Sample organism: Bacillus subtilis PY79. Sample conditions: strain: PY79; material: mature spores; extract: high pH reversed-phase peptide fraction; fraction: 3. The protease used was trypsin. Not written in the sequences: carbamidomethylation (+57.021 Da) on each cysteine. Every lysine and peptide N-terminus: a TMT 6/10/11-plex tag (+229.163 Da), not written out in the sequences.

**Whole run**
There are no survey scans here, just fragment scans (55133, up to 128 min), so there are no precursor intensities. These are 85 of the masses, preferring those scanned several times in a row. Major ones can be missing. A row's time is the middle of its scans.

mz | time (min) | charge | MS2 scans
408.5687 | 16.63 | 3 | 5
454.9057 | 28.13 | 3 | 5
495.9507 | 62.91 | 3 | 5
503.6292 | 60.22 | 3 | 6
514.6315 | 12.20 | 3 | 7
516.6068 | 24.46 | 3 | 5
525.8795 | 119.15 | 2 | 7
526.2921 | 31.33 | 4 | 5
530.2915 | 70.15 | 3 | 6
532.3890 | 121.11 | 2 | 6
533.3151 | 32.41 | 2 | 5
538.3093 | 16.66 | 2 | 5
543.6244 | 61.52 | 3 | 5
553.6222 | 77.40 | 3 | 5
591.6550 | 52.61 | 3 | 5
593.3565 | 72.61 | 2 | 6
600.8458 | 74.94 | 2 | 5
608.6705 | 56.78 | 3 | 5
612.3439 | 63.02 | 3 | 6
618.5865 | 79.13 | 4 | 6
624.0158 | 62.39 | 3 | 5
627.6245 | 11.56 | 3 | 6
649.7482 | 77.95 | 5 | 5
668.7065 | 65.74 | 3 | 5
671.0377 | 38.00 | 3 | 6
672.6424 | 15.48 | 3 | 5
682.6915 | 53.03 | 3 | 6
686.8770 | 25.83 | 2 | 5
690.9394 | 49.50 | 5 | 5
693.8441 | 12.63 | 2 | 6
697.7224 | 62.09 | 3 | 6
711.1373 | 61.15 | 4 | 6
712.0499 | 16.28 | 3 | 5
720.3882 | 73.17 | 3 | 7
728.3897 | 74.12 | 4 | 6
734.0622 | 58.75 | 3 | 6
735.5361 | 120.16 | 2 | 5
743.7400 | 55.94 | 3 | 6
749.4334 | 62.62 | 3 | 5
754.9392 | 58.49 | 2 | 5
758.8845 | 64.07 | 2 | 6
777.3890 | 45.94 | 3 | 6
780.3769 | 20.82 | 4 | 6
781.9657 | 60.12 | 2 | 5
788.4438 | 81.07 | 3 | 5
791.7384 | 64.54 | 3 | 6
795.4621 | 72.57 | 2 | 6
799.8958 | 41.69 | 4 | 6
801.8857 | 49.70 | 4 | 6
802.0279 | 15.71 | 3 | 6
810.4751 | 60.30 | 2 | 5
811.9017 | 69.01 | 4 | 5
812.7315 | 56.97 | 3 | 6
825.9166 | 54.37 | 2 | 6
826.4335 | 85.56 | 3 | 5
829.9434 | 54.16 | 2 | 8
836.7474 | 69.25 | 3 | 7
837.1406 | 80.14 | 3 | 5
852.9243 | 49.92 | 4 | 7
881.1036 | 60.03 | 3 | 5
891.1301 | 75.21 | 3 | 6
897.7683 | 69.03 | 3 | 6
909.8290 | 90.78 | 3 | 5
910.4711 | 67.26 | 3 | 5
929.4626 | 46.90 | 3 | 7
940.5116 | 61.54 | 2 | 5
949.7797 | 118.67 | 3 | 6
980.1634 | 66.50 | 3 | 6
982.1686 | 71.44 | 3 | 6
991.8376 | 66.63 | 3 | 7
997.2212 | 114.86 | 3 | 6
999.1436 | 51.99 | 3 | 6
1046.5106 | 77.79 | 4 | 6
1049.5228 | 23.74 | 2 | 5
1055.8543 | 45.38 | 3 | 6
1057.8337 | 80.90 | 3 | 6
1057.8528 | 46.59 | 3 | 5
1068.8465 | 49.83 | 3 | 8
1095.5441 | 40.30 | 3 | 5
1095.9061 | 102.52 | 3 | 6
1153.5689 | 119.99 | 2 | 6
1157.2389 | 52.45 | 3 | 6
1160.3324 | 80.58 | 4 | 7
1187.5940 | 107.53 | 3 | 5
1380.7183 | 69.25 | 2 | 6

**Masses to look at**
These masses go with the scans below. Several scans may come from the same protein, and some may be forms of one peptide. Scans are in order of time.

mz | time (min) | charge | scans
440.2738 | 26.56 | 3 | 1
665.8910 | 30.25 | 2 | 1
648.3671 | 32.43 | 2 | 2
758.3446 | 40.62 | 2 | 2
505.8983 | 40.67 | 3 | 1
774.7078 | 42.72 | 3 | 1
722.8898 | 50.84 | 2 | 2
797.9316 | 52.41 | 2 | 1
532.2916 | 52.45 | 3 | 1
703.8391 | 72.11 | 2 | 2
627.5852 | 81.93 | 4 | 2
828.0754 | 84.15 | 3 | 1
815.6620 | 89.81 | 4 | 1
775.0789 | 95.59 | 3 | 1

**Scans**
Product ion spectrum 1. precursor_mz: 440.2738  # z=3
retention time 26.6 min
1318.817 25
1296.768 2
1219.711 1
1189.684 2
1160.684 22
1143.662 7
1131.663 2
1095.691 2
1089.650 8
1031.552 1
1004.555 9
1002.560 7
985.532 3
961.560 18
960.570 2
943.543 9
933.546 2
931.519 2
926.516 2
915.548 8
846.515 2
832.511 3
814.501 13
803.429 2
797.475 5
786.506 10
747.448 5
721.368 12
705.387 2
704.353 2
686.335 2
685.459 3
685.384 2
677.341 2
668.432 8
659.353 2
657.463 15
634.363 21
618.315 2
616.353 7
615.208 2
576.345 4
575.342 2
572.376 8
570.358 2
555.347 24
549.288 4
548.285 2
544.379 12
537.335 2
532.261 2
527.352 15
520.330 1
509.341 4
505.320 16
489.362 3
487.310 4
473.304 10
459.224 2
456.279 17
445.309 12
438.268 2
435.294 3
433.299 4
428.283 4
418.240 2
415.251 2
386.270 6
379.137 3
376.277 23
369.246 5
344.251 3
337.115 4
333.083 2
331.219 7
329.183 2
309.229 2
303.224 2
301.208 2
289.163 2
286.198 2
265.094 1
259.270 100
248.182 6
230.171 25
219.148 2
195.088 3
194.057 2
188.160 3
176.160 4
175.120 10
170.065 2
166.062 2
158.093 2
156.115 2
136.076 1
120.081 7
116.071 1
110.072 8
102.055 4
Fragment annotation: 376.277 y1 | 505.320 y2 | 634.363 y3 | 747.448 y4 | 846.515 y5 | 933.546 y6 | 386.270 b1 | 473.304 b2 | 572.376 b3 | 685.459 b4 | 814.501 b5 | 943.543 b6 | 487.310 y2-H2O | 616.353 y3-H2O | 415.251 y5-NH3++ | 456.279 b2-NH3 | 555.347 b3-NH3 | 668.432 b4-NH3 | 797.475 b5-NH3 | 926.516 b6-NH3 | 445.309 a2 | 544.379 a3 | 657.463 a4 | 786.506 a5 | 915.548 a6 | 1318.817 p | 102.055 imm(E) | 230.171 tag ion
ID: RSVIEEK
Posterior probability: 0.99
Source protein: DNA topoisomerase 4 subunit A (parC, Q45066)

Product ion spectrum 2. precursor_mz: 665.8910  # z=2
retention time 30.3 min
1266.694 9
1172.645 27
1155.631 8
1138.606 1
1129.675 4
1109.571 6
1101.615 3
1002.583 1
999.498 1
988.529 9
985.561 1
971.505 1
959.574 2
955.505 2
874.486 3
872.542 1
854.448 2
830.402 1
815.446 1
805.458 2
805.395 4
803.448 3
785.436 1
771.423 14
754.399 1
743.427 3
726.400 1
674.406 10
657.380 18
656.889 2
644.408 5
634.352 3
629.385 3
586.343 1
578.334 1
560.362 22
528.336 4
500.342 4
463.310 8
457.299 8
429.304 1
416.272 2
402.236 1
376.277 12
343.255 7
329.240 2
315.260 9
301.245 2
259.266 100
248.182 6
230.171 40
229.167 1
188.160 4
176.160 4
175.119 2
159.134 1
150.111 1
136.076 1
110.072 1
Fragment annotation: 376.277 y1 | 463.310 y2 | 560.362 y3 | 674.406 y4 | 803.448 y5 | 874.486 y6 | 988.529 y7 | 343.255 b1 | 457.299 b2 | 528.336 b3 | 657.380 b4 | 771.423 b5 | 955.505 b7 | 785.436 y5-H2O | 971.505 y7-NH3 | 754.399 b5-NH3 | 315.260 a1 | 429.304 a2 | 500.342 a3 | 629.385 a4 | 743.427 a5 | 656.889 p-H2O++ | 230.171 tag ion
ID: INAENPSK
Posterior probability: 0.99
Source protein: Biotin carboxylase 1 (accC1, P49787)

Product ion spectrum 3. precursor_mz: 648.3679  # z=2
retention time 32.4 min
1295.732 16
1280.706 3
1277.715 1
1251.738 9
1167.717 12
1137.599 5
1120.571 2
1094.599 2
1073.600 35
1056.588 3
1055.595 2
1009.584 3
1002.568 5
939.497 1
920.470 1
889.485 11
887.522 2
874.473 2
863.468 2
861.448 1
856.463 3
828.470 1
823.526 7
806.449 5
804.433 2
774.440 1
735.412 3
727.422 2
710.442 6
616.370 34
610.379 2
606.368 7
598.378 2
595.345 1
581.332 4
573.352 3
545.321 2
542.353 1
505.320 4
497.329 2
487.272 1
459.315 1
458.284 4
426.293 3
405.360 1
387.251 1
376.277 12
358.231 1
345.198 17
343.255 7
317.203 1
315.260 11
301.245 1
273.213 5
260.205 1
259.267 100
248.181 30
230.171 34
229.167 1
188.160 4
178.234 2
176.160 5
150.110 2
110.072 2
Fragment annotation: 376.277 y1 | 505.320 y2 | 606.368 y3 | 735.412 y4 | 806.449 y5 | 343.255 b1 | 920.470 b6 | 889.485 y6-CH4SO | 426.293 b2-CH4SO | 497.329 b3-CH4SO | 727.422 b5-CH4SO | 856.463 b6-CH4SO | 315.260 a1 | 616.370 p-CH4SO++ | 1295.732 p | 230.171 tag ion
ID: LM(ox)AETEK
Posterior probability: 0.90
Source protein: DNA topoisomerase 4 subunit A (parC, Q45066)

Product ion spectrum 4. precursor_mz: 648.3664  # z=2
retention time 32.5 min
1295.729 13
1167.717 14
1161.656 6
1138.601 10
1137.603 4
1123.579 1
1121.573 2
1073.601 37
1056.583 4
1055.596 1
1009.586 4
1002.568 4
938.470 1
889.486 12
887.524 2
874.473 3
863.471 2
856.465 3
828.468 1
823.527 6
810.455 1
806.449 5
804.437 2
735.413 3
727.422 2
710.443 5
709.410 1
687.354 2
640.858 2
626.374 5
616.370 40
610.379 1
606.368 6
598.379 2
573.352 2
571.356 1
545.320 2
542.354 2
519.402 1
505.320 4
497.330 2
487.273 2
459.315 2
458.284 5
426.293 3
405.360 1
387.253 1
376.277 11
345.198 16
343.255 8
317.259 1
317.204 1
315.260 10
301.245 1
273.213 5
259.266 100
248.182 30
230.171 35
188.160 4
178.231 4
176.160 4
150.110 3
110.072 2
The same precursor as scan 3 and at about the same time. Recurring here: that scan's b1, y1, y2, y3, y4 and y5.
Fragment annotation: 376.277 y1 | 505.320 y2 | 606.368 y3 | 735.413 y4 | 806.449 y5 | 343.255 b1 | 889.486 y6-CH4SO | 426.293 b2-CH4SO | 497.330 b3-CH4SO | 626.374 b4-CH4SO | 727.422 b5-CH4SO | 856.465 b6-CH4SO | 315.260 a1 | 616.370 p-CH4SO++ | 1295.729 p | 230.171 tag ion
ID: LM(ox)AETEK
Posterior probability: 0.90
Source protein: DNA topoisomerase 4 subunit A (parC, Q45066)

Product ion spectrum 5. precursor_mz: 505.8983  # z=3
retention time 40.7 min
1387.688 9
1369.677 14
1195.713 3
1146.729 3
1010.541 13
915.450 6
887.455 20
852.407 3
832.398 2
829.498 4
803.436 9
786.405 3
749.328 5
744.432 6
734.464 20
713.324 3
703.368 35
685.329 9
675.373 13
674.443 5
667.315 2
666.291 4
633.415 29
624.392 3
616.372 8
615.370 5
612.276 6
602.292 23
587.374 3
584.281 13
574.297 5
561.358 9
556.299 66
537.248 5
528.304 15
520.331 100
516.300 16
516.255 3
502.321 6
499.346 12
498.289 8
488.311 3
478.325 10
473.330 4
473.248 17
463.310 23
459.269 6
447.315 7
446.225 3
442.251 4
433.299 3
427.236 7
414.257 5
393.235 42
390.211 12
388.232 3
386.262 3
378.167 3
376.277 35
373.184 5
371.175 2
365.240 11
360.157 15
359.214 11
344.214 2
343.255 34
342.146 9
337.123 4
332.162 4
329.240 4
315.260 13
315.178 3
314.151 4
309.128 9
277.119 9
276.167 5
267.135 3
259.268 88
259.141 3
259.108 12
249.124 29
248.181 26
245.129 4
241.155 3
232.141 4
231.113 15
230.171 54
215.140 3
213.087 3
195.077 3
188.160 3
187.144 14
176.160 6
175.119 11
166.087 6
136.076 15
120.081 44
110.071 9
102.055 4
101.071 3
Fragment annotation: 175.119 y1 | 276.167 y2 | 390.211 y3 | 537.248 y4 | 666.291 y5 | 393.235 b1 | 556.299 b2 | 703.368 b3 | 259.141 y2-NH3 | 373.184 y3-NH3 | 473.248 y4-CH4SO | 602.292 y5-CH4SO | 749.328 y6-CH4SO | 786.405 b4-CH4SO | 832.398 b4-H2O | 915.450 b5-CH4SO | 365.240 a1 | 528.304 a2 | 675.373 a3 | 102.055 imm(E) | 120.081 imm(F) | 136.076 imm(Y) | 230.171 tag ion
ID: YYFM(ox)EM(ox)NTR
Posterior probability: 0.99
Source protein: Biotin carboxylase 1 (accC1, P49787)

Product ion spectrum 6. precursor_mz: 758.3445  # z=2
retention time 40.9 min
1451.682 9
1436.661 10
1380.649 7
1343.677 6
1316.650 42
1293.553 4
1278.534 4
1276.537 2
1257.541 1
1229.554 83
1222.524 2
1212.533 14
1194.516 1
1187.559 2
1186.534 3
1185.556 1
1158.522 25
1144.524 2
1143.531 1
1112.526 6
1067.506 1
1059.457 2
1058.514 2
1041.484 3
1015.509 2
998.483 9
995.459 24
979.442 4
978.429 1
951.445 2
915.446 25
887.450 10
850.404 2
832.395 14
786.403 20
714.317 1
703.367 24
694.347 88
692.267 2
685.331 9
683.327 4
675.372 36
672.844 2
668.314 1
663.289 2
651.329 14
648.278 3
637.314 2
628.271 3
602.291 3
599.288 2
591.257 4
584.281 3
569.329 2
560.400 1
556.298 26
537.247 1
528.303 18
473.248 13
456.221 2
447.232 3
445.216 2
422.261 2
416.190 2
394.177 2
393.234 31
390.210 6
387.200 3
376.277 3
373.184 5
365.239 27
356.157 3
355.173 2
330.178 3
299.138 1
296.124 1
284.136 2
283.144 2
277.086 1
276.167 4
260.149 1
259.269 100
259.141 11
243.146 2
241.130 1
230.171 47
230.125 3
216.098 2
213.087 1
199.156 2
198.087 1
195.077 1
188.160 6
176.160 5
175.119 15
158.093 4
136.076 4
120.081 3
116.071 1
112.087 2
The same neutral mass as scan 5, in a different charge state and at about the same time. The peaks in common include scan 5's b1, b2, b3, y1, y2, y3 and y4.
Fragment annotation: 175.119 y1 | 276.167 y2 | 390.210 y3 | 537.247 y4 | 393.234 b1 | 556.298 b2 | 703.367 b3 | 850.404 b4 | 979.442 b5 | 158.093 y1-NH3 | 259.141 y2-NH3 | 373.184 y3-NH3 | 473.248 y4-CH4SO | 602.291 y5-CH4SO | 648.278 y5-H2O | 1059.457 y8-CH4SO | 786.403 b4-CH4SO | 832.395 b4-H2O | 915.446 b5-CH4SO | 1222.524 b7-H2O | 365.239 a1 | 528.303 a2 | 675.372 a3 | 951.445 a5 | 112.087 imm(R-NH3) | 120.081 imm(F) | 136.076 imm(Y) | 230.171 tag ion
ID: YYFM(ox)EM(ox)NTR
Posterior probability: 0.99
Source protein: Biotin carboxylase 1 (accC1, P49787)

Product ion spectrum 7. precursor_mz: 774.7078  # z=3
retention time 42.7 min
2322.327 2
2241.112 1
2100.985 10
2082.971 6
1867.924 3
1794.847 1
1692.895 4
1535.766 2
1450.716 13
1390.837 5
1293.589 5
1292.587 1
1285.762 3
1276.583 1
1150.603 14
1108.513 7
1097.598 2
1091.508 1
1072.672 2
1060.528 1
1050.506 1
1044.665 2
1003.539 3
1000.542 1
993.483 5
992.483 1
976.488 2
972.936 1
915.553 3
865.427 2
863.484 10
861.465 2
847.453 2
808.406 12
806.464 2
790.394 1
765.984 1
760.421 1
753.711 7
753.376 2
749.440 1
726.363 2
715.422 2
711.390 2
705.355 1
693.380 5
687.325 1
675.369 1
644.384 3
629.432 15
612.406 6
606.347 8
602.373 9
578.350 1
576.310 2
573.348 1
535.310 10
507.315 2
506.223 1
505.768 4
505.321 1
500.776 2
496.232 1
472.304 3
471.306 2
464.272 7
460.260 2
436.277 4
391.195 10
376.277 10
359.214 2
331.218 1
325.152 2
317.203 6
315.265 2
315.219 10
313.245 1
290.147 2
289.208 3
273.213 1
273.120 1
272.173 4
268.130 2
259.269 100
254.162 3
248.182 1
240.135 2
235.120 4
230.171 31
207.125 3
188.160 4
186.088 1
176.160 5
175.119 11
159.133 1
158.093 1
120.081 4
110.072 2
Fragment annotation: 175.119 y1 | 290.147 y2 | 391.195 y3 | 506.223 y4 | 863.484 y5 | 317.203 b1 | 464.272 b2 | 535.310 b3 | 606.347 b4 | 693.380 b5 | 808.406 b6 | 865.427 b7 | 993.483 b8 | 1108.513 b9 | 158.093 y1-NH3 | 273.120 y2-NH3 | 1003.539 y7-CH4SO | 1050.506 y7-NH3 | 1150.603 y8-CH4SO | 1450.716 y11-CH4SO | 1794.847 y15-CH4SO | 675.369 b5-H2O | 790.394 b6-H2O | 1867.924 b14-CH4SO | 289.208 a1 | 436.277 a2 | 507.315 a3 | 578.350 a4 | 753.376 p-CH4SO+++ | 120.081 imm(F) | 230.171 tag ion
ID: SFAASN(deam)GQDFGM(ox)KDTDR
Posterior probability: 0.99
Source protein: DNA topoisomerase 4 subunit A (parC, Q45066)

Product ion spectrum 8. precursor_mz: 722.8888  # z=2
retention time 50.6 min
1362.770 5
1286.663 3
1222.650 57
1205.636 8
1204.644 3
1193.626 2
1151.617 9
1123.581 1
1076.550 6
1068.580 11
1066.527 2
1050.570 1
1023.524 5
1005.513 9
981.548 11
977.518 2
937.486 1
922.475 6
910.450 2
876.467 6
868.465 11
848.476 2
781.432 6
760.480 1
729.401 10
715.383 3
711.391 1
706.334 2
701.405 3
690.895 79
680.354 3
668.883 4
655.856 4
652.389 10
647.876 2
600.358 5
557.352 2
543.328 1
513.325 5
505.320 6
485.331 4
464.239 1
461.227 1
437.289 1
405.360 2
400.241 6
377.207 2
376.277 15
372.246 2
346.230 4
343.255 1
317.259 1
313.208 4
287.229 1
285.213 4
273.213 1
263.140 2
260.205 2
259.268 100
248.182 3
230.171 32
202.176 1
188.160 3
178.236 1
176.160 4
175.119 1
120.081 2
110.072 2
Fragment annotation: 376.277 y1 | 505.320 y2 | 652.389 y3 | 781.432 y4 | 868.465 y5 | 981.548 y6 | 1068.580 y7 | 377.207 b1 | 464.239 b2 | 1050.570 y7-H2O | 400.241 b2-CH4SO | 513.325 b3-CH4SO | 600.358 b4-CH4SO | 729.401 b5-CH4SO | 876.467 b6-CH4SO | 1005.513 b7-CH4SO | 690.895 p-CH4SO++ | 120.081 imm(F) | 230.171 tag ion
ID: M(ox)SLSEFEK
Posterior probability: 0.90
Source protein: DNA topoisomerase 4 subunit A (parC, Q45066)

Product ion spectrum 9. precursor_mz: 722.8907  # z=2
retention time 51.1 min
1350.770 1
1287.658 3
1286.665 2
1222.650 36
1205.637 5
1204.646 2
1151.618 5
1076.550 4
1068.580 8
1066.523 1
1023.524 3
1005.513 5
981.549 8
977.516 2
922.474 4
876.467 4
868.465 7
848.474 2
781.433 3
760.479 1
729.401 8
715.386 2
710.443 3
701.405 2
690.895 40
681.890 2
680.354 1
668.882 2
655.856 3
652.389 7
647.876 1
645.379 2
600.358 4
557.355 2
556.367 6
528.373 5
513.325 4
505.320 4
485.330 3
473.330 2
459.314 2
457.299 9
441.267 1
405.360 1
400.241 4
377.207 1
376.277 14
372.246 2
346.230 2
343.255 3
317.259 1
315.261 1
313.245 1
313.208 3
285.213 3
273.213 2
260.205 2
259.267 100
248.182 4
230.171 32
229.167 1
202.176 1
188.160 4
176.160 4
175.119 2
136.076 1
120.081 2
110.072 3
Same precursor as scan 8. Recurring here: scan 8's b1, y1, y2, y3, y4, y5, y6 and y7.
Fragment annotation: 376.277 y1 | 505.320 y2 | 652.389 y3 | 781.433 y4 | 868.465 y5 | 981.549 y6 | 1068.580 y7 | 377.207 b1 | 400.241 b2-CH4SO | 513.325 b3-CH4SO | 600.358 b4-CH4SO | 729.401 b5-CH4SO | 876.467 b6-CH4SO | 1005.513 b7-CH4SO | 690.895 p-CH4SO++ | 120.081 imm(F) | 230.171 tag ion
ID: M(ox)SLSEFEK
Posterior probability: 0.90
Source protein: DNA topoisomerase 4 subunit A (parC, Q45066)

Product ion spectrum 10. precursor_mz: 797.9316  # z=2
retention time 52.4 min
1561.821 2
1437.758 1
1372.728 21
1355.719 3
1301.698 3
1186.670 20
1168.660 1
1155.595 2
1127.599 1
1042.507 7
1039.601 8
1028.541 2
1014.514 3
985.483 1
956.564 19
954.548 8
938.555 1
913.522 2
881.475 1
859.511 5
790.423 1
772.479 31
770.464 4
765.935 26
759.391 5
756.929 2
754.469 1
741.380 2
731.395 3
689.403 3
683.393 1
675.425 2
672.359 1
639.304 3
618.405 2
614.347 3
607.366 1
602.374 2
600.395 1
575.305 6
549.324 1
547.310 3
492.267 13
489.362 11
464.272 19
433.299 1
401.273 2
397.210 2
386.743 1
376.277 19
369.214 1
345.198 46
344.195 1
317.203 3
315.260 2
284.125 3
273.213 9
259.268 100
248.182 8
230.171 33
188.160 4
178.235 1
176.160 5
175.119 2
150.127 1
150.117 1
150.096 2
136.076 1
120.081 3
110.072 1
Fragment annotation: 376.277 y1 | 489.362 y2 | 618.405 y3 | 675.425 y4 | 772.479 y5 | 386.743 y5++ | 859.511 y6 | 956.564 y7 | 345.198 b1 | 492.267 b2 | 639.304 b3 | 600.395 y3-H2O | 754.469 y5-H2O | 938.555 y7-H2O | 1039.601 y8-CH4SO | 1186.670 y9-CH4SO | 575.305 b3-CH4SO | 672.359 b4-CH4SO | 759.391 b5-CH4SO | 1042.507 b8-CH4SO | 1155.595 b9-CH4SO | 317.203 a1 | 464.272 a2 | 765.935 p-CH4SO++ | 284.125 internal PGE | 397.210 internal PGEI | 120.081 imm(F) | 230.171 tag ion
ID: N(deam)FM(ox)PSPGEIK
Posterior probability: 0.99
Source protein: Biotin carboxylase 1 (accC1, P49787)

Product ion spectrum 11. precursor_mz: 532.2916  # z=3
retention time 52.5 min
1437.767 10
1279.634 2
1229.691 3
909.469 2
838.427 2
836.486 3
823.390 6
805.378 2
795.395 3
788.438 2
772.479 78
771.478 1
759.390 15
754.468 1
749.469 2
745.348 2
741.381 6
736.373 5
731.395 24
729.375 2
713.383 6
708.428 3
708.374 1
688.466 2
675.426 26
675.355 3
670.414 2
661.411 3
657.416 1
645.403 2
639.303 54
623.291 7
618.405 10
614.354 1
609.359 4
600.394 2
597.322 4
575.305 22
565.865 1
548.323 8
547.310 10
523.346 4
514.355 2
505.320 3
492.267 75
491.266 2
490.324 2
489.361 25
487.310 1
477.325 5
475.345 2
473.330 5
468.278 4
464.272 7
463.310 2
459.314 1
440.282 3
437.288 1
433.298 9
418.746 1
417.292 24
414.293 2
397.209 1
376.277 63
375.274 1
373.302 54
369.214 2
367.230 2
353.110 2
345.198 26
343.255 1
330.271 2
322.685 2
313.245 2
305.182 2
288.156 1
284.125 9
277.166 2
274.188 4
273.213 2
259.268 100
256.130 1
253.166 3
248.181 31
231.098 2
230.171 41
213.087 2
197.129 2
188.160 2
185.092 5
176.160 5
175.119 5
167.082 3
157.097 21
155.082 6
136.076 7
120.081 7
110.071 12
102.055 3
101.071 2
Same neutral mass as scan 10, at another charge and at about the same time. The peaks in common include scan 10's b1, b2, b3, y1, y2, y3, y4 and y5.
Fragment annotation: 376.277 y1 | 489.361 y2 | 618.405 y3 | 675.426 y4 | 772.479 y5 | 345.198 b1 | 492.267 b2 | 639.303 b3 | 823.390 b5 | 600.394 y3-H2O | 657.416 y4-H2O | 754.468 y5-H2O | 575.305 b3-CH4SO | 759.390 b5-CH4SO | 805.378 b5-H2O | 464.272 a2 | 795.395 a5 | 284.125 internal PGE | 397.209 internal PGEI | 102.055 imm(E) | 120.081 imm(F) | 230.171 tag ion
ID: N(deam)FM(ox)PSPGEIK
Posterior probability: 0.99
Source protein: Biotin carboxylase 1 (accC1, P49787)

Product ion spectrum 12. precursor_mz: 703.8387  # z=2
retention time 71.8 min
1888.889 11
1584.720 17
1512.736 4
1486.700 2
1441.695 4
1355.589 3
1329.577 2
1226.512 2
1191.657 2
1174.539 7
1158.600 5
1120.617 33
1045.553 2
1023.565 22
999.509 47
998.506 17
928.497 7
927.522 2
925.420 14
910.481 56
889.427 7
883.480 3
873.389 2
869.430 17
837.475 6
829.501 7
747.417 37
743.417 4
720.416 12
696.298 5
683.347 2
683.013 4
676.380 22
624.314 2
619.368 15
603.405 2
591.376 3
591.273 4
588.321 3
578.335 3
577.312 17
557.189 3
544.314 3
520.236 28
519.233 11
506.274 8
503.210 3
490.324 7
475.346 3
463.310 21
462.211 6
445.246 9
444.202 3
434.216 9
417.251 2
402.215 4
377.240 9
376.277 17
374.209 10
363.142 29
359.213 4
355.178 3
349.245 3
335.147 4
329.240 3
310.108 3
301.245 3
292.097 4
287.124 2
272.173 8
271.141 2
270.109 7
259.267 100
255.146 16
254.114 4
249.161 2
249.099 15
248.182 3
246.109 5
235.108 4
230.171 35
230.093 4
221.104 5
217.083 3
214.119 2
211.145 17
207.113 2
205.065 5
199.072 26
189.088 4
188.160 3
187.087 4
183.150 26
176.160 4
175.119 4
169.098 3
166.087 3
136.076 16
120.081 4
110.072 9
Fragment annotation: 310.108 y3 | 377.240 b1 | 490.324 b2 | 619.368 b3 | 720.416 b4 | 883.480 b5 | 998.506 b6 | 246.109 y3-CH4SO | 292.097 y3-H2O | 349.245 a1 | 591.376 a3 | 120.081 imm(F) | 136.076 imm(Y) | 230.171 tag ion
ID: FLETYDVM(ox)GS
Posterior probability: 0.90
Source protein: Biotin carboxylase 1 (accC1, P49787)

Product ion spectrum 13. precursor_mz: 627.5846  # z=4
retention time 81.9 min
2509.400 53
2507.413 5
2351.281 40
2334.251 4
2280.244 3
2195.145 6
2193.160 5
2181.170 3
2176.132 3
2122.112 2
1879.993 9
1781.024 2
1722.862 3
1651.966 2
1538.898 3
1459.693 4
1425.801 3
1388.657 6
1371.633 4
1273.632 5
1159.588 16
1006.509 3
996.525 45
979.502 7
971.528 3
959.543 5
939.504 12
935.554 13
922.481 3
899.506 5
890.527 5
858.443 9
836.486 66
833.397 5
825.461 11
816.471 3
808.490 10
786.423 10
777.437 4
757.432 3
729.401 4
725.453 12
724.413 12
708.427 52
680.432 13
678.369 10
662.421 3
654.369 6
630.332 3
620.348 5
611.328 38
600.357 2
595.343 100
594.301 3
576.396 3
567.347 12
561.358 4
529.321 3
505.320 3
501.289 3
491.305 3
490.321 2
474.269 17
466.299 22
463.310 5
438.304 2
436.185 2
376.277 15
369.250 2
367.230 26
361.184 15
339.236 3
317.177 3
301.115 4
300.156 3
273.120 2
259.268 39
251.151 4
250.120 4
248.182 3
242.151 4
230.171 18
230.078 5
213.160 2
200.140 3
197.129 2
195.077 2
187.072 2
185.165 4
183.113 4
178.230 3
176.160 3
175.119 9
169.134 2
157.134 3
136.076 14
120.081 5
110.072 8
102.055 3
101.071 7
Fragment annotation: 175.119 y1 | 361.184 y3 | 474.269 y4 | 611.328 y5 | 724.413 y6 | 825.461 y7 | 939.504 y8 | 996.525 y9 | 1159.588 y10 | 1273.632 y11 | 1388.657 y12 | 1459.693 y13 | 367.230 b1 | 466.299 b2 | 595.343 b3 | 708.427 b4 | 836.486 b5 | 935.554 b6 | 594.301 y5-NH3 | 922.481 y8-NH3 | 979.502 y9-NH3 | 1371.633 y12-NH3 | 1879.993 b15-NH3 | 339.236 a1 | 438.304 a2 | 567.347 a3 | 680.432 a4 | 808.490 a5 | 185.165 internal VL-CO | 187.072 internal AD | 213.160 internal VL | 230.078 internal DN | 242.151 internal IQ | 251.151 internal IH | 273.120 internal GNT | 300.156 internal LAD | 301.115 internal ADN | 436.185 internal YGNT | 101.071 imm(Q) | 102.055 imm(E) | 110.072 imm(H) | 136.076 imm(Y) | 230.171 tag ion
ID: HVEIQVLADNYGNTIHLGER
Posterior probability: 0.99
Source protein: Biotin carboxylase 1 (accC1, P49787)

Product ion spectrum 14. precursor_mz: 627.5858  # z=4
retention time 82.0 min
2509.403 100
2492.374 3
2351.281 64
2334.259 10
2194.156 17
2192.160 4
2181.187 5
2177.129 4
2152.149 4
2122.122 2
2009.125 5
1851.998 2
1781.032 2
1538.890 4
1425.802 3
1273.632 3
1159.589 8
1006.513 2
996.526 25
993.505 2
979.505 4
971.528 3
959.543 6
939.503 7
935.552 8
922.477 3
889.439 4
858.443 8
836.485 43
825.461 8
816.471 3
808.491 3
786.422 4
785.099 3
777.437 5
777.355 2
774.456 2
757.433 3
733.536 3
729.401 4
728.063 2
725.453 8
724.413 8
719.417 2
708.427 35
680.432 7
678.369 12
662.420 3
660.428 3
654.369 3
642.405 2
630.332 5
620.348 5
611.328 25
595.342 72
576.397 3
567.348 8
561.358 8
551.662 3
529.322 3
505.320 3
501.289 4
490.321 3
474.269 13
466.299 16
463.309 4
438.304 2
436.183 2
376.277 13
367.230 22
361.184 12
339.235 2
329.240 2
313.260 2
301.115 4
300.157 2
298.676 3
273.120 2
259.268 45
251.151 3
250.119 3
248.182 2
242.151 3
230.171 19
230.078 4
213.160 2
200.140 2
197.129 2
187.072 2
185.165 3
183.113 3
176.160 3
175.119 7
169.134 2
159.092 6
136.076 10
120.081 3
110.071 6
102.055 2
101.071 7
The same precursor as scan 13 and at about the same time. The peaks in common include scan 13's y4, y5, y6, y7, y8, y9, y10 and y11.
Fragment annotation: 175.119 y1 | 361.184 y3 | 474.269 y4 | 611.328 y5 | 724.413 y6 | 825.461 y7 | 939.503 y8 | 996.526 y9 | 1159.589 y10 | 1273.632 y11 | 367.230 b1 | 466.299 b2 | 595.342 b3 | 708.427 b4 | 836.485 b5 | 935.552 b6 | 922.477 y8-NH3 | 979.505 y9-NH3 | 339.235 a1 | 438.304 a2 | 567.348 a3 | 680.432 a4 | 808.491 a5 | 185.165 internal VL-CO | 187.072 internal AD | 213.160 internal VL | 230.078 internal DN | 242.151 internal IQ | 251.151 internal IH | 273.120 internal GNT | 300.157 internal LAD | 301.115 internal ADN | 436.183 internal YGNT | 101.071 imm(Q) | 102.055 imm(E) | 110.071 imm(H) | 136.076 imm(Y) | 230.171 tag ion
ID: HVEIQVLADNYGNTIHLGER
Posterior probability: 0.99
Source protein: Biotin carboxylase 1 (accC1, P49787)

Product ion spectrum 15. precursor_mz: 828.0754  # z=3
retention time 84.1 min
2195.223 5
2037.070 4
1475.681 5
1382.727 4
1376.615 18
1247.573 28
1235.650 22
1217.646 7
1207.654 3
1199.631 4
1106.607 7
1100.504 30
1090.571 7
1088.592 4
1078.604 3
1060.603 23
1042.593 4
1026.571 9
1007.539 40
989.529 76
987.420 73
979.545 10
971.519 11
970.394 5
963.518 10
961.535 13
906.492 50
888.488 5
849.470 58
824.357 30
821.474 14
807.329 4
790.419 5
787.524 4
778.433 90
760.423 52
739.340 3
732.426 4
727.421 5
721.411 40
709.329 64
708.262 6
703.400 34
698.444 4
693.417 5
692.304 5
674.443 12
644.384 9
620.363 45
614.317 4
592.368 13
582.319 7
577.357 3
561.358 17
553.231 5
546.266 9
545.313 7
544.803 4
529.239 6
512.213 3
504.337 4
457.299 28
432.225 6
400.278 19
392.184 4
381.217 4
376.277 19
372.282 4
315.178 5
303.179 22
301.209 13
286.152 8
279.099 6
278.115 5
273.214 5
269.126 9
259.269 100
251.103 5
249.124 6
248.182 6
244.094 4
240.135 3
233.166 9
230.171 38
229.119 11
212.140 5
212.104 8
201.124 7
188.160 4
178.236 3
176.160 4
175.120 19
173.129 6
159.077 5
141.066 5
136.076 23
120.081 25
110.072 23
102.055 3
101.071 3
Fragment annotation: 175.120 y1 | 303.179 y2 | 432.225 y3 | 546.266 y4 | 709.329 y5 | 824.357 y6 | 987.420 y7 | 1100.504 y8 | 1247.573 y9 | 1376.615 y10 | 1475.681 y11 | 301.209 b1 | 400.278 b2 | 457.299 b3 | 620.363 b4 | 721.411 b5 | 778.433 b6 | 849.470 b7 | 906.492 b8 | 1007.539 b9 | 1106.607 b10 | 1235.650 b11 | 1382.727 b12 | 286.152 y2-NH3 | 529.239 y4-NH3 | 692.304 y5-NH3 | 807.329 y6-NH3 | 970.394 y7-NH3 | 703.400 b5-H2O | 760.423 b6-H2O | 888.488 b8-H2O | 989.529 b9-H2O | 1088.592 b10-H2O | 1217.646 b11-H2O | 273.214 a1 | 372.282 a2 | 592.368 a4 | 693.417 a5 | 821.474 a7 | 979.545 a9 | 1207.654 a11 | 141.066 internal TG-H2O | 159.077 internal TG | 173.129 internal TV-CO | 201.124 internal TV | 229.119 internal VE | 244.094 internal NE | 251.103 internal YD-CO | 278.115 internal YN | 279.099 internal YD | 392.184 internal IYD | 101.071 imm(Q) | 102.055 imm(E) | 120.081 imm(F) | 136.076 imm(Y) | 230.171 tag ion
ID: AVGYTGAGTVEFIYDYNEQR
Posterior probability: 0.99
Source protein: Biotin carboxylase 1 (accC1, P49787)

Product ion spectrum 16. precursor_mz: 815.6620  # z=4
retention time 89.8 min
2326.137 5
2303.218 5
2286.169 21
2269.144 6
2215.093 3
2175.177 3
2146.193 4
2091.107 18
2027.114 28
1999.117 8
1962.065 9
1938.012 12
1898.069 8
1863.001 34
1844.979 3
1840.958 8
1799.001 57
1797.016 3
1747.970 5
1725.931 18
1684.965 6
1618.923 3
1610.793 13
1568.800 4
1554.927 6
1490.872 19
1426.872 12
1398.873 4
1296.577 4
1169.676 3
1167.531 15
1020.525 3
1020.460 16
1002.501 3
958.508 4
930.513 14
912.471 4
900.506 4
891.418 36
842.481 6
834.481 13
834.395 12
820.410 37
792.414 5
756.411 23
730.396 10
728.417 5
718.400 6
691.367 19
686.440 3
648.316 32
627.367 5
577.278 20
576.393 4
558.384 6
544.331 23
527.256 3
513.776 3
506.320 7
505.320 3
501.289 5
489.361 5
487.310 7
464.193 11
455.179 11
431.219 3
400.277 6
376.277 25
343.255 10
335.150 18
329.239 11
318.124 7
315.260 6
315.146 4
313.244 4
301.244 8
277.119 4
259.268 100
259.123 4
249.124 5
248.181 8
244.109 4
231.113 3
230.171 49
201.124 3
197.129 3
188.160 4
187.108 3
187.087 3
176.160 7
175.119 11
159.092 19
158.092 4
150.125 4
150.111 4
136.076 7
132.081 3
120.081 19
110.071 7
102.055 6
Fragment annotation: 175.119 y1 | 335.150 y2 | 464.193 y3 | 577.278 y4 | 648.316 y5 | 834.395 y6 | 891.418 y7 | 1020.460 y8 | 1167.531 y9 | 1296.577 y10 | 329.239 b1 | 400.277 b2 | 487.310 b3 | 544.331 b4 | 691.367 b5 | 820.410 b6 | 1020.525 b8 | 1490.872 b10 | 1618.923 b11 | 1747.970 b12 | 1863.001 b13 | 1962.065 b14 | 2091.107 b15 | 158.092 y1-NH3 | 318.124 y2-NH3 | 627.367 b5-CH4SO | 756.411 b6-CH4SO | 1426.872 b10-CH4SO | 1554.927 b11-CH4SO | 1799.001 b13-CH4SO | 1844.979 b13-H2O | 1898.069 b14-CH4SO | 2027.114 b15-CH4SO | 2303.218 b17-CH4SO | 301.244 a1 | 792.414 a6 | 315.146 internal GWA | 558.384 internal SLK | 686.440 internal SLKQ | 730.396 internal KQED | 102.055 imm(E) | 120.081 imm(F) | 159.092 imm(W) | 230.171 tag ion
ID: VASGM(ox)ELSLKQEDVEFEGWAIECR with an M+2 precursor
Posterior probability: 0.99
Source protein: Biotin carboxylase 1 (accC1, P49787)

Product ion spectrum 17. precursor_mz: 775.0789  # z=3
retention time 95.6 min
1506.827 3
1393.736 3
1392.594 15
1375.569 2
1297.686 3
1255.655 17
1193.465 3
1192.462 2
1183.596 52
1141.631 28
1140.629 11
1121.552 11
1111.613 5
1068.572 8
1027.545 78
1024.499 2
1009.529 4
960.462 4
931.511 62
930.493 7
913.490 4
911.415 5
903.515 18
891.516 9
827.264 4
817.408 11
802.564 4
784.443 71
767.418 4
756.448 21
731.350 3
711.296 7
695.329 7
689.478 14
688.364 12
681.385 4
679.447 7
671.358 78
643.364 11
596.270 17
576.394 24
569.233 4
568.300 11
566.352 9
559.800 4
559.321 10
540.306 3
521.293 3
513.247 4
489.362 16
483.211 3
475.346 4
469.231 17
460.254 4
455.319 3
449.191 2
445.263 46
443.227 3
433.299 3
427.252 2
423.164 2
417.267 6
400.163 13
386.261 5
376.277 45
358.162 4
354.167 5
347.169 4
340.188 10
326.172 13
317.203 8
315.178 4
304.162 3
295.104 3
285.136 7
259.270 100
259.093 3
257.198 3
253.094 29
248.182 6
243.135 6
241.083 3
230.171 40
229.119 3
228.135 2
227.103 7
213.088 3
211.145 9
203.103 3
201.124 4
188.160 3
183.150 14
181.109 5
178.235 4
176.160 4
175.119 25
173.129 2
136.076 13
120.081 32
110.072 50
Fragment annotation: 175.119 y1 | 347.169 y3 | 460.254 y4 | 559.321 y5 | 688.364 y6 | 817.408 y7 | 930.493 y8 | 1027.545 y9 | 1140.629 y10 | 1255.655 y11 | 317.203 b1 | 445.263 b2 | 671.358 b4 | 784.443 b5 | 931.511 b6 | 1068.572 b7 | 1183.596 b8 | 1393.736 b10 | 1506.827 b11 | 443.227 y4-NH3 | 1009.529 y9-H2O | 427.252 b2-H2O | 767.418 b5-NH3 | 417.267 a2 | 643.364 a4 | 756.448 a5 | 903.515 a6 | 183.150 internal LP-CO | 201.124 internal DL-CO | 211.145 internal LP | 227.103 internal PE | 229.119 internal DL | 241.083 internal EE-H2O | 243.135 internal EL | 253.094 internal HD | 259.093 internal EE | 285.136 internal FH | 326.172 internal DLP | 340.188 internal PEL | 358.162 internal EEV | 400.163 internal FHD | 469.231 internal PLEE | 513.247 internal LFHD | 568.300 internal PLEEV | 681.385 internal PLEEVI | 110.072 imm(H) | 120.081 imm(F) | 230.171 tag ion
ID: SQPELFHDLPLEEVIGDR
Posterior probability: 0.99
Source protein: DNA topoisomerase 4 subunit A (parC, Q45066)

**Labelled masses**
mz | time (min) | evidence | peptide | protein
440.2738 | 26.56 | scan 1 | RSVIEEK | parC
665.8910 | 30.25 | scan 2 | INAENPSK | accC1
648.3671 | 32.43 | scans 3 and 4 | LM(ox)AETEK | parC
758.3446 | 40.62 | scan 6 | YYFM(ox)EM(ox)NTR | accC1
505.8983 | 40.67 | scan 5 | YYFM(ox)EM(ox)NTR | accC1
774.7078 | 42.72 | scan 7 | SFAASN(deam)GQDFGM(ox)KDTDR | parC
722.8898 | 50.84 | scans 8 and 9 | M(ox)SLSEFEK | parC
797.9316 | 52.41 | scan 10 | N(deam)FM(ox)PSPGEIK | accC1
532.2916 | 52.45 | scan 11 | N(deam)FM(ox)PSPGEIK | accC1
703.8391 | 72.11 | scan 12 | FLETYDVM(ox)GS | accC1
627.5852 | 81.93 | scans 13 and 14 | HVEIQVLADNYGNTIHLGER | accC1
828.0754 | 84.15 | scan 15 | AVGYTGAGTVEFIYDYNEQR | accC1
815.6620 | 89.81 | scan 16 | VASGM(ox)ELSLKQEDVEFEGWAIECR with an M+2 precursor | accC1
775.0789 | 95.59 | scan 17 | SQPELFHDLPLEEVIGDR | parC

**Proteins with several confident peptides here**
- Scans 1, 3, 4, 7, 8, 9 and 17: 5 peptides of DNA topoisomerase 4 subunit A (parC, Q45066). These scans cover residues 2-19, 482-488, 522-538, 718-725 and 758-764 of its 806 residues.
- Scans 2, 5, 6, 10, 11, 12, 13, 14, 15 and 16: 7 peptides of Biotin carboxylase 1 (accC1, P49787). These scans cover residues 208-227, 265-293, 316-357 and 441-450 of its 450 residues.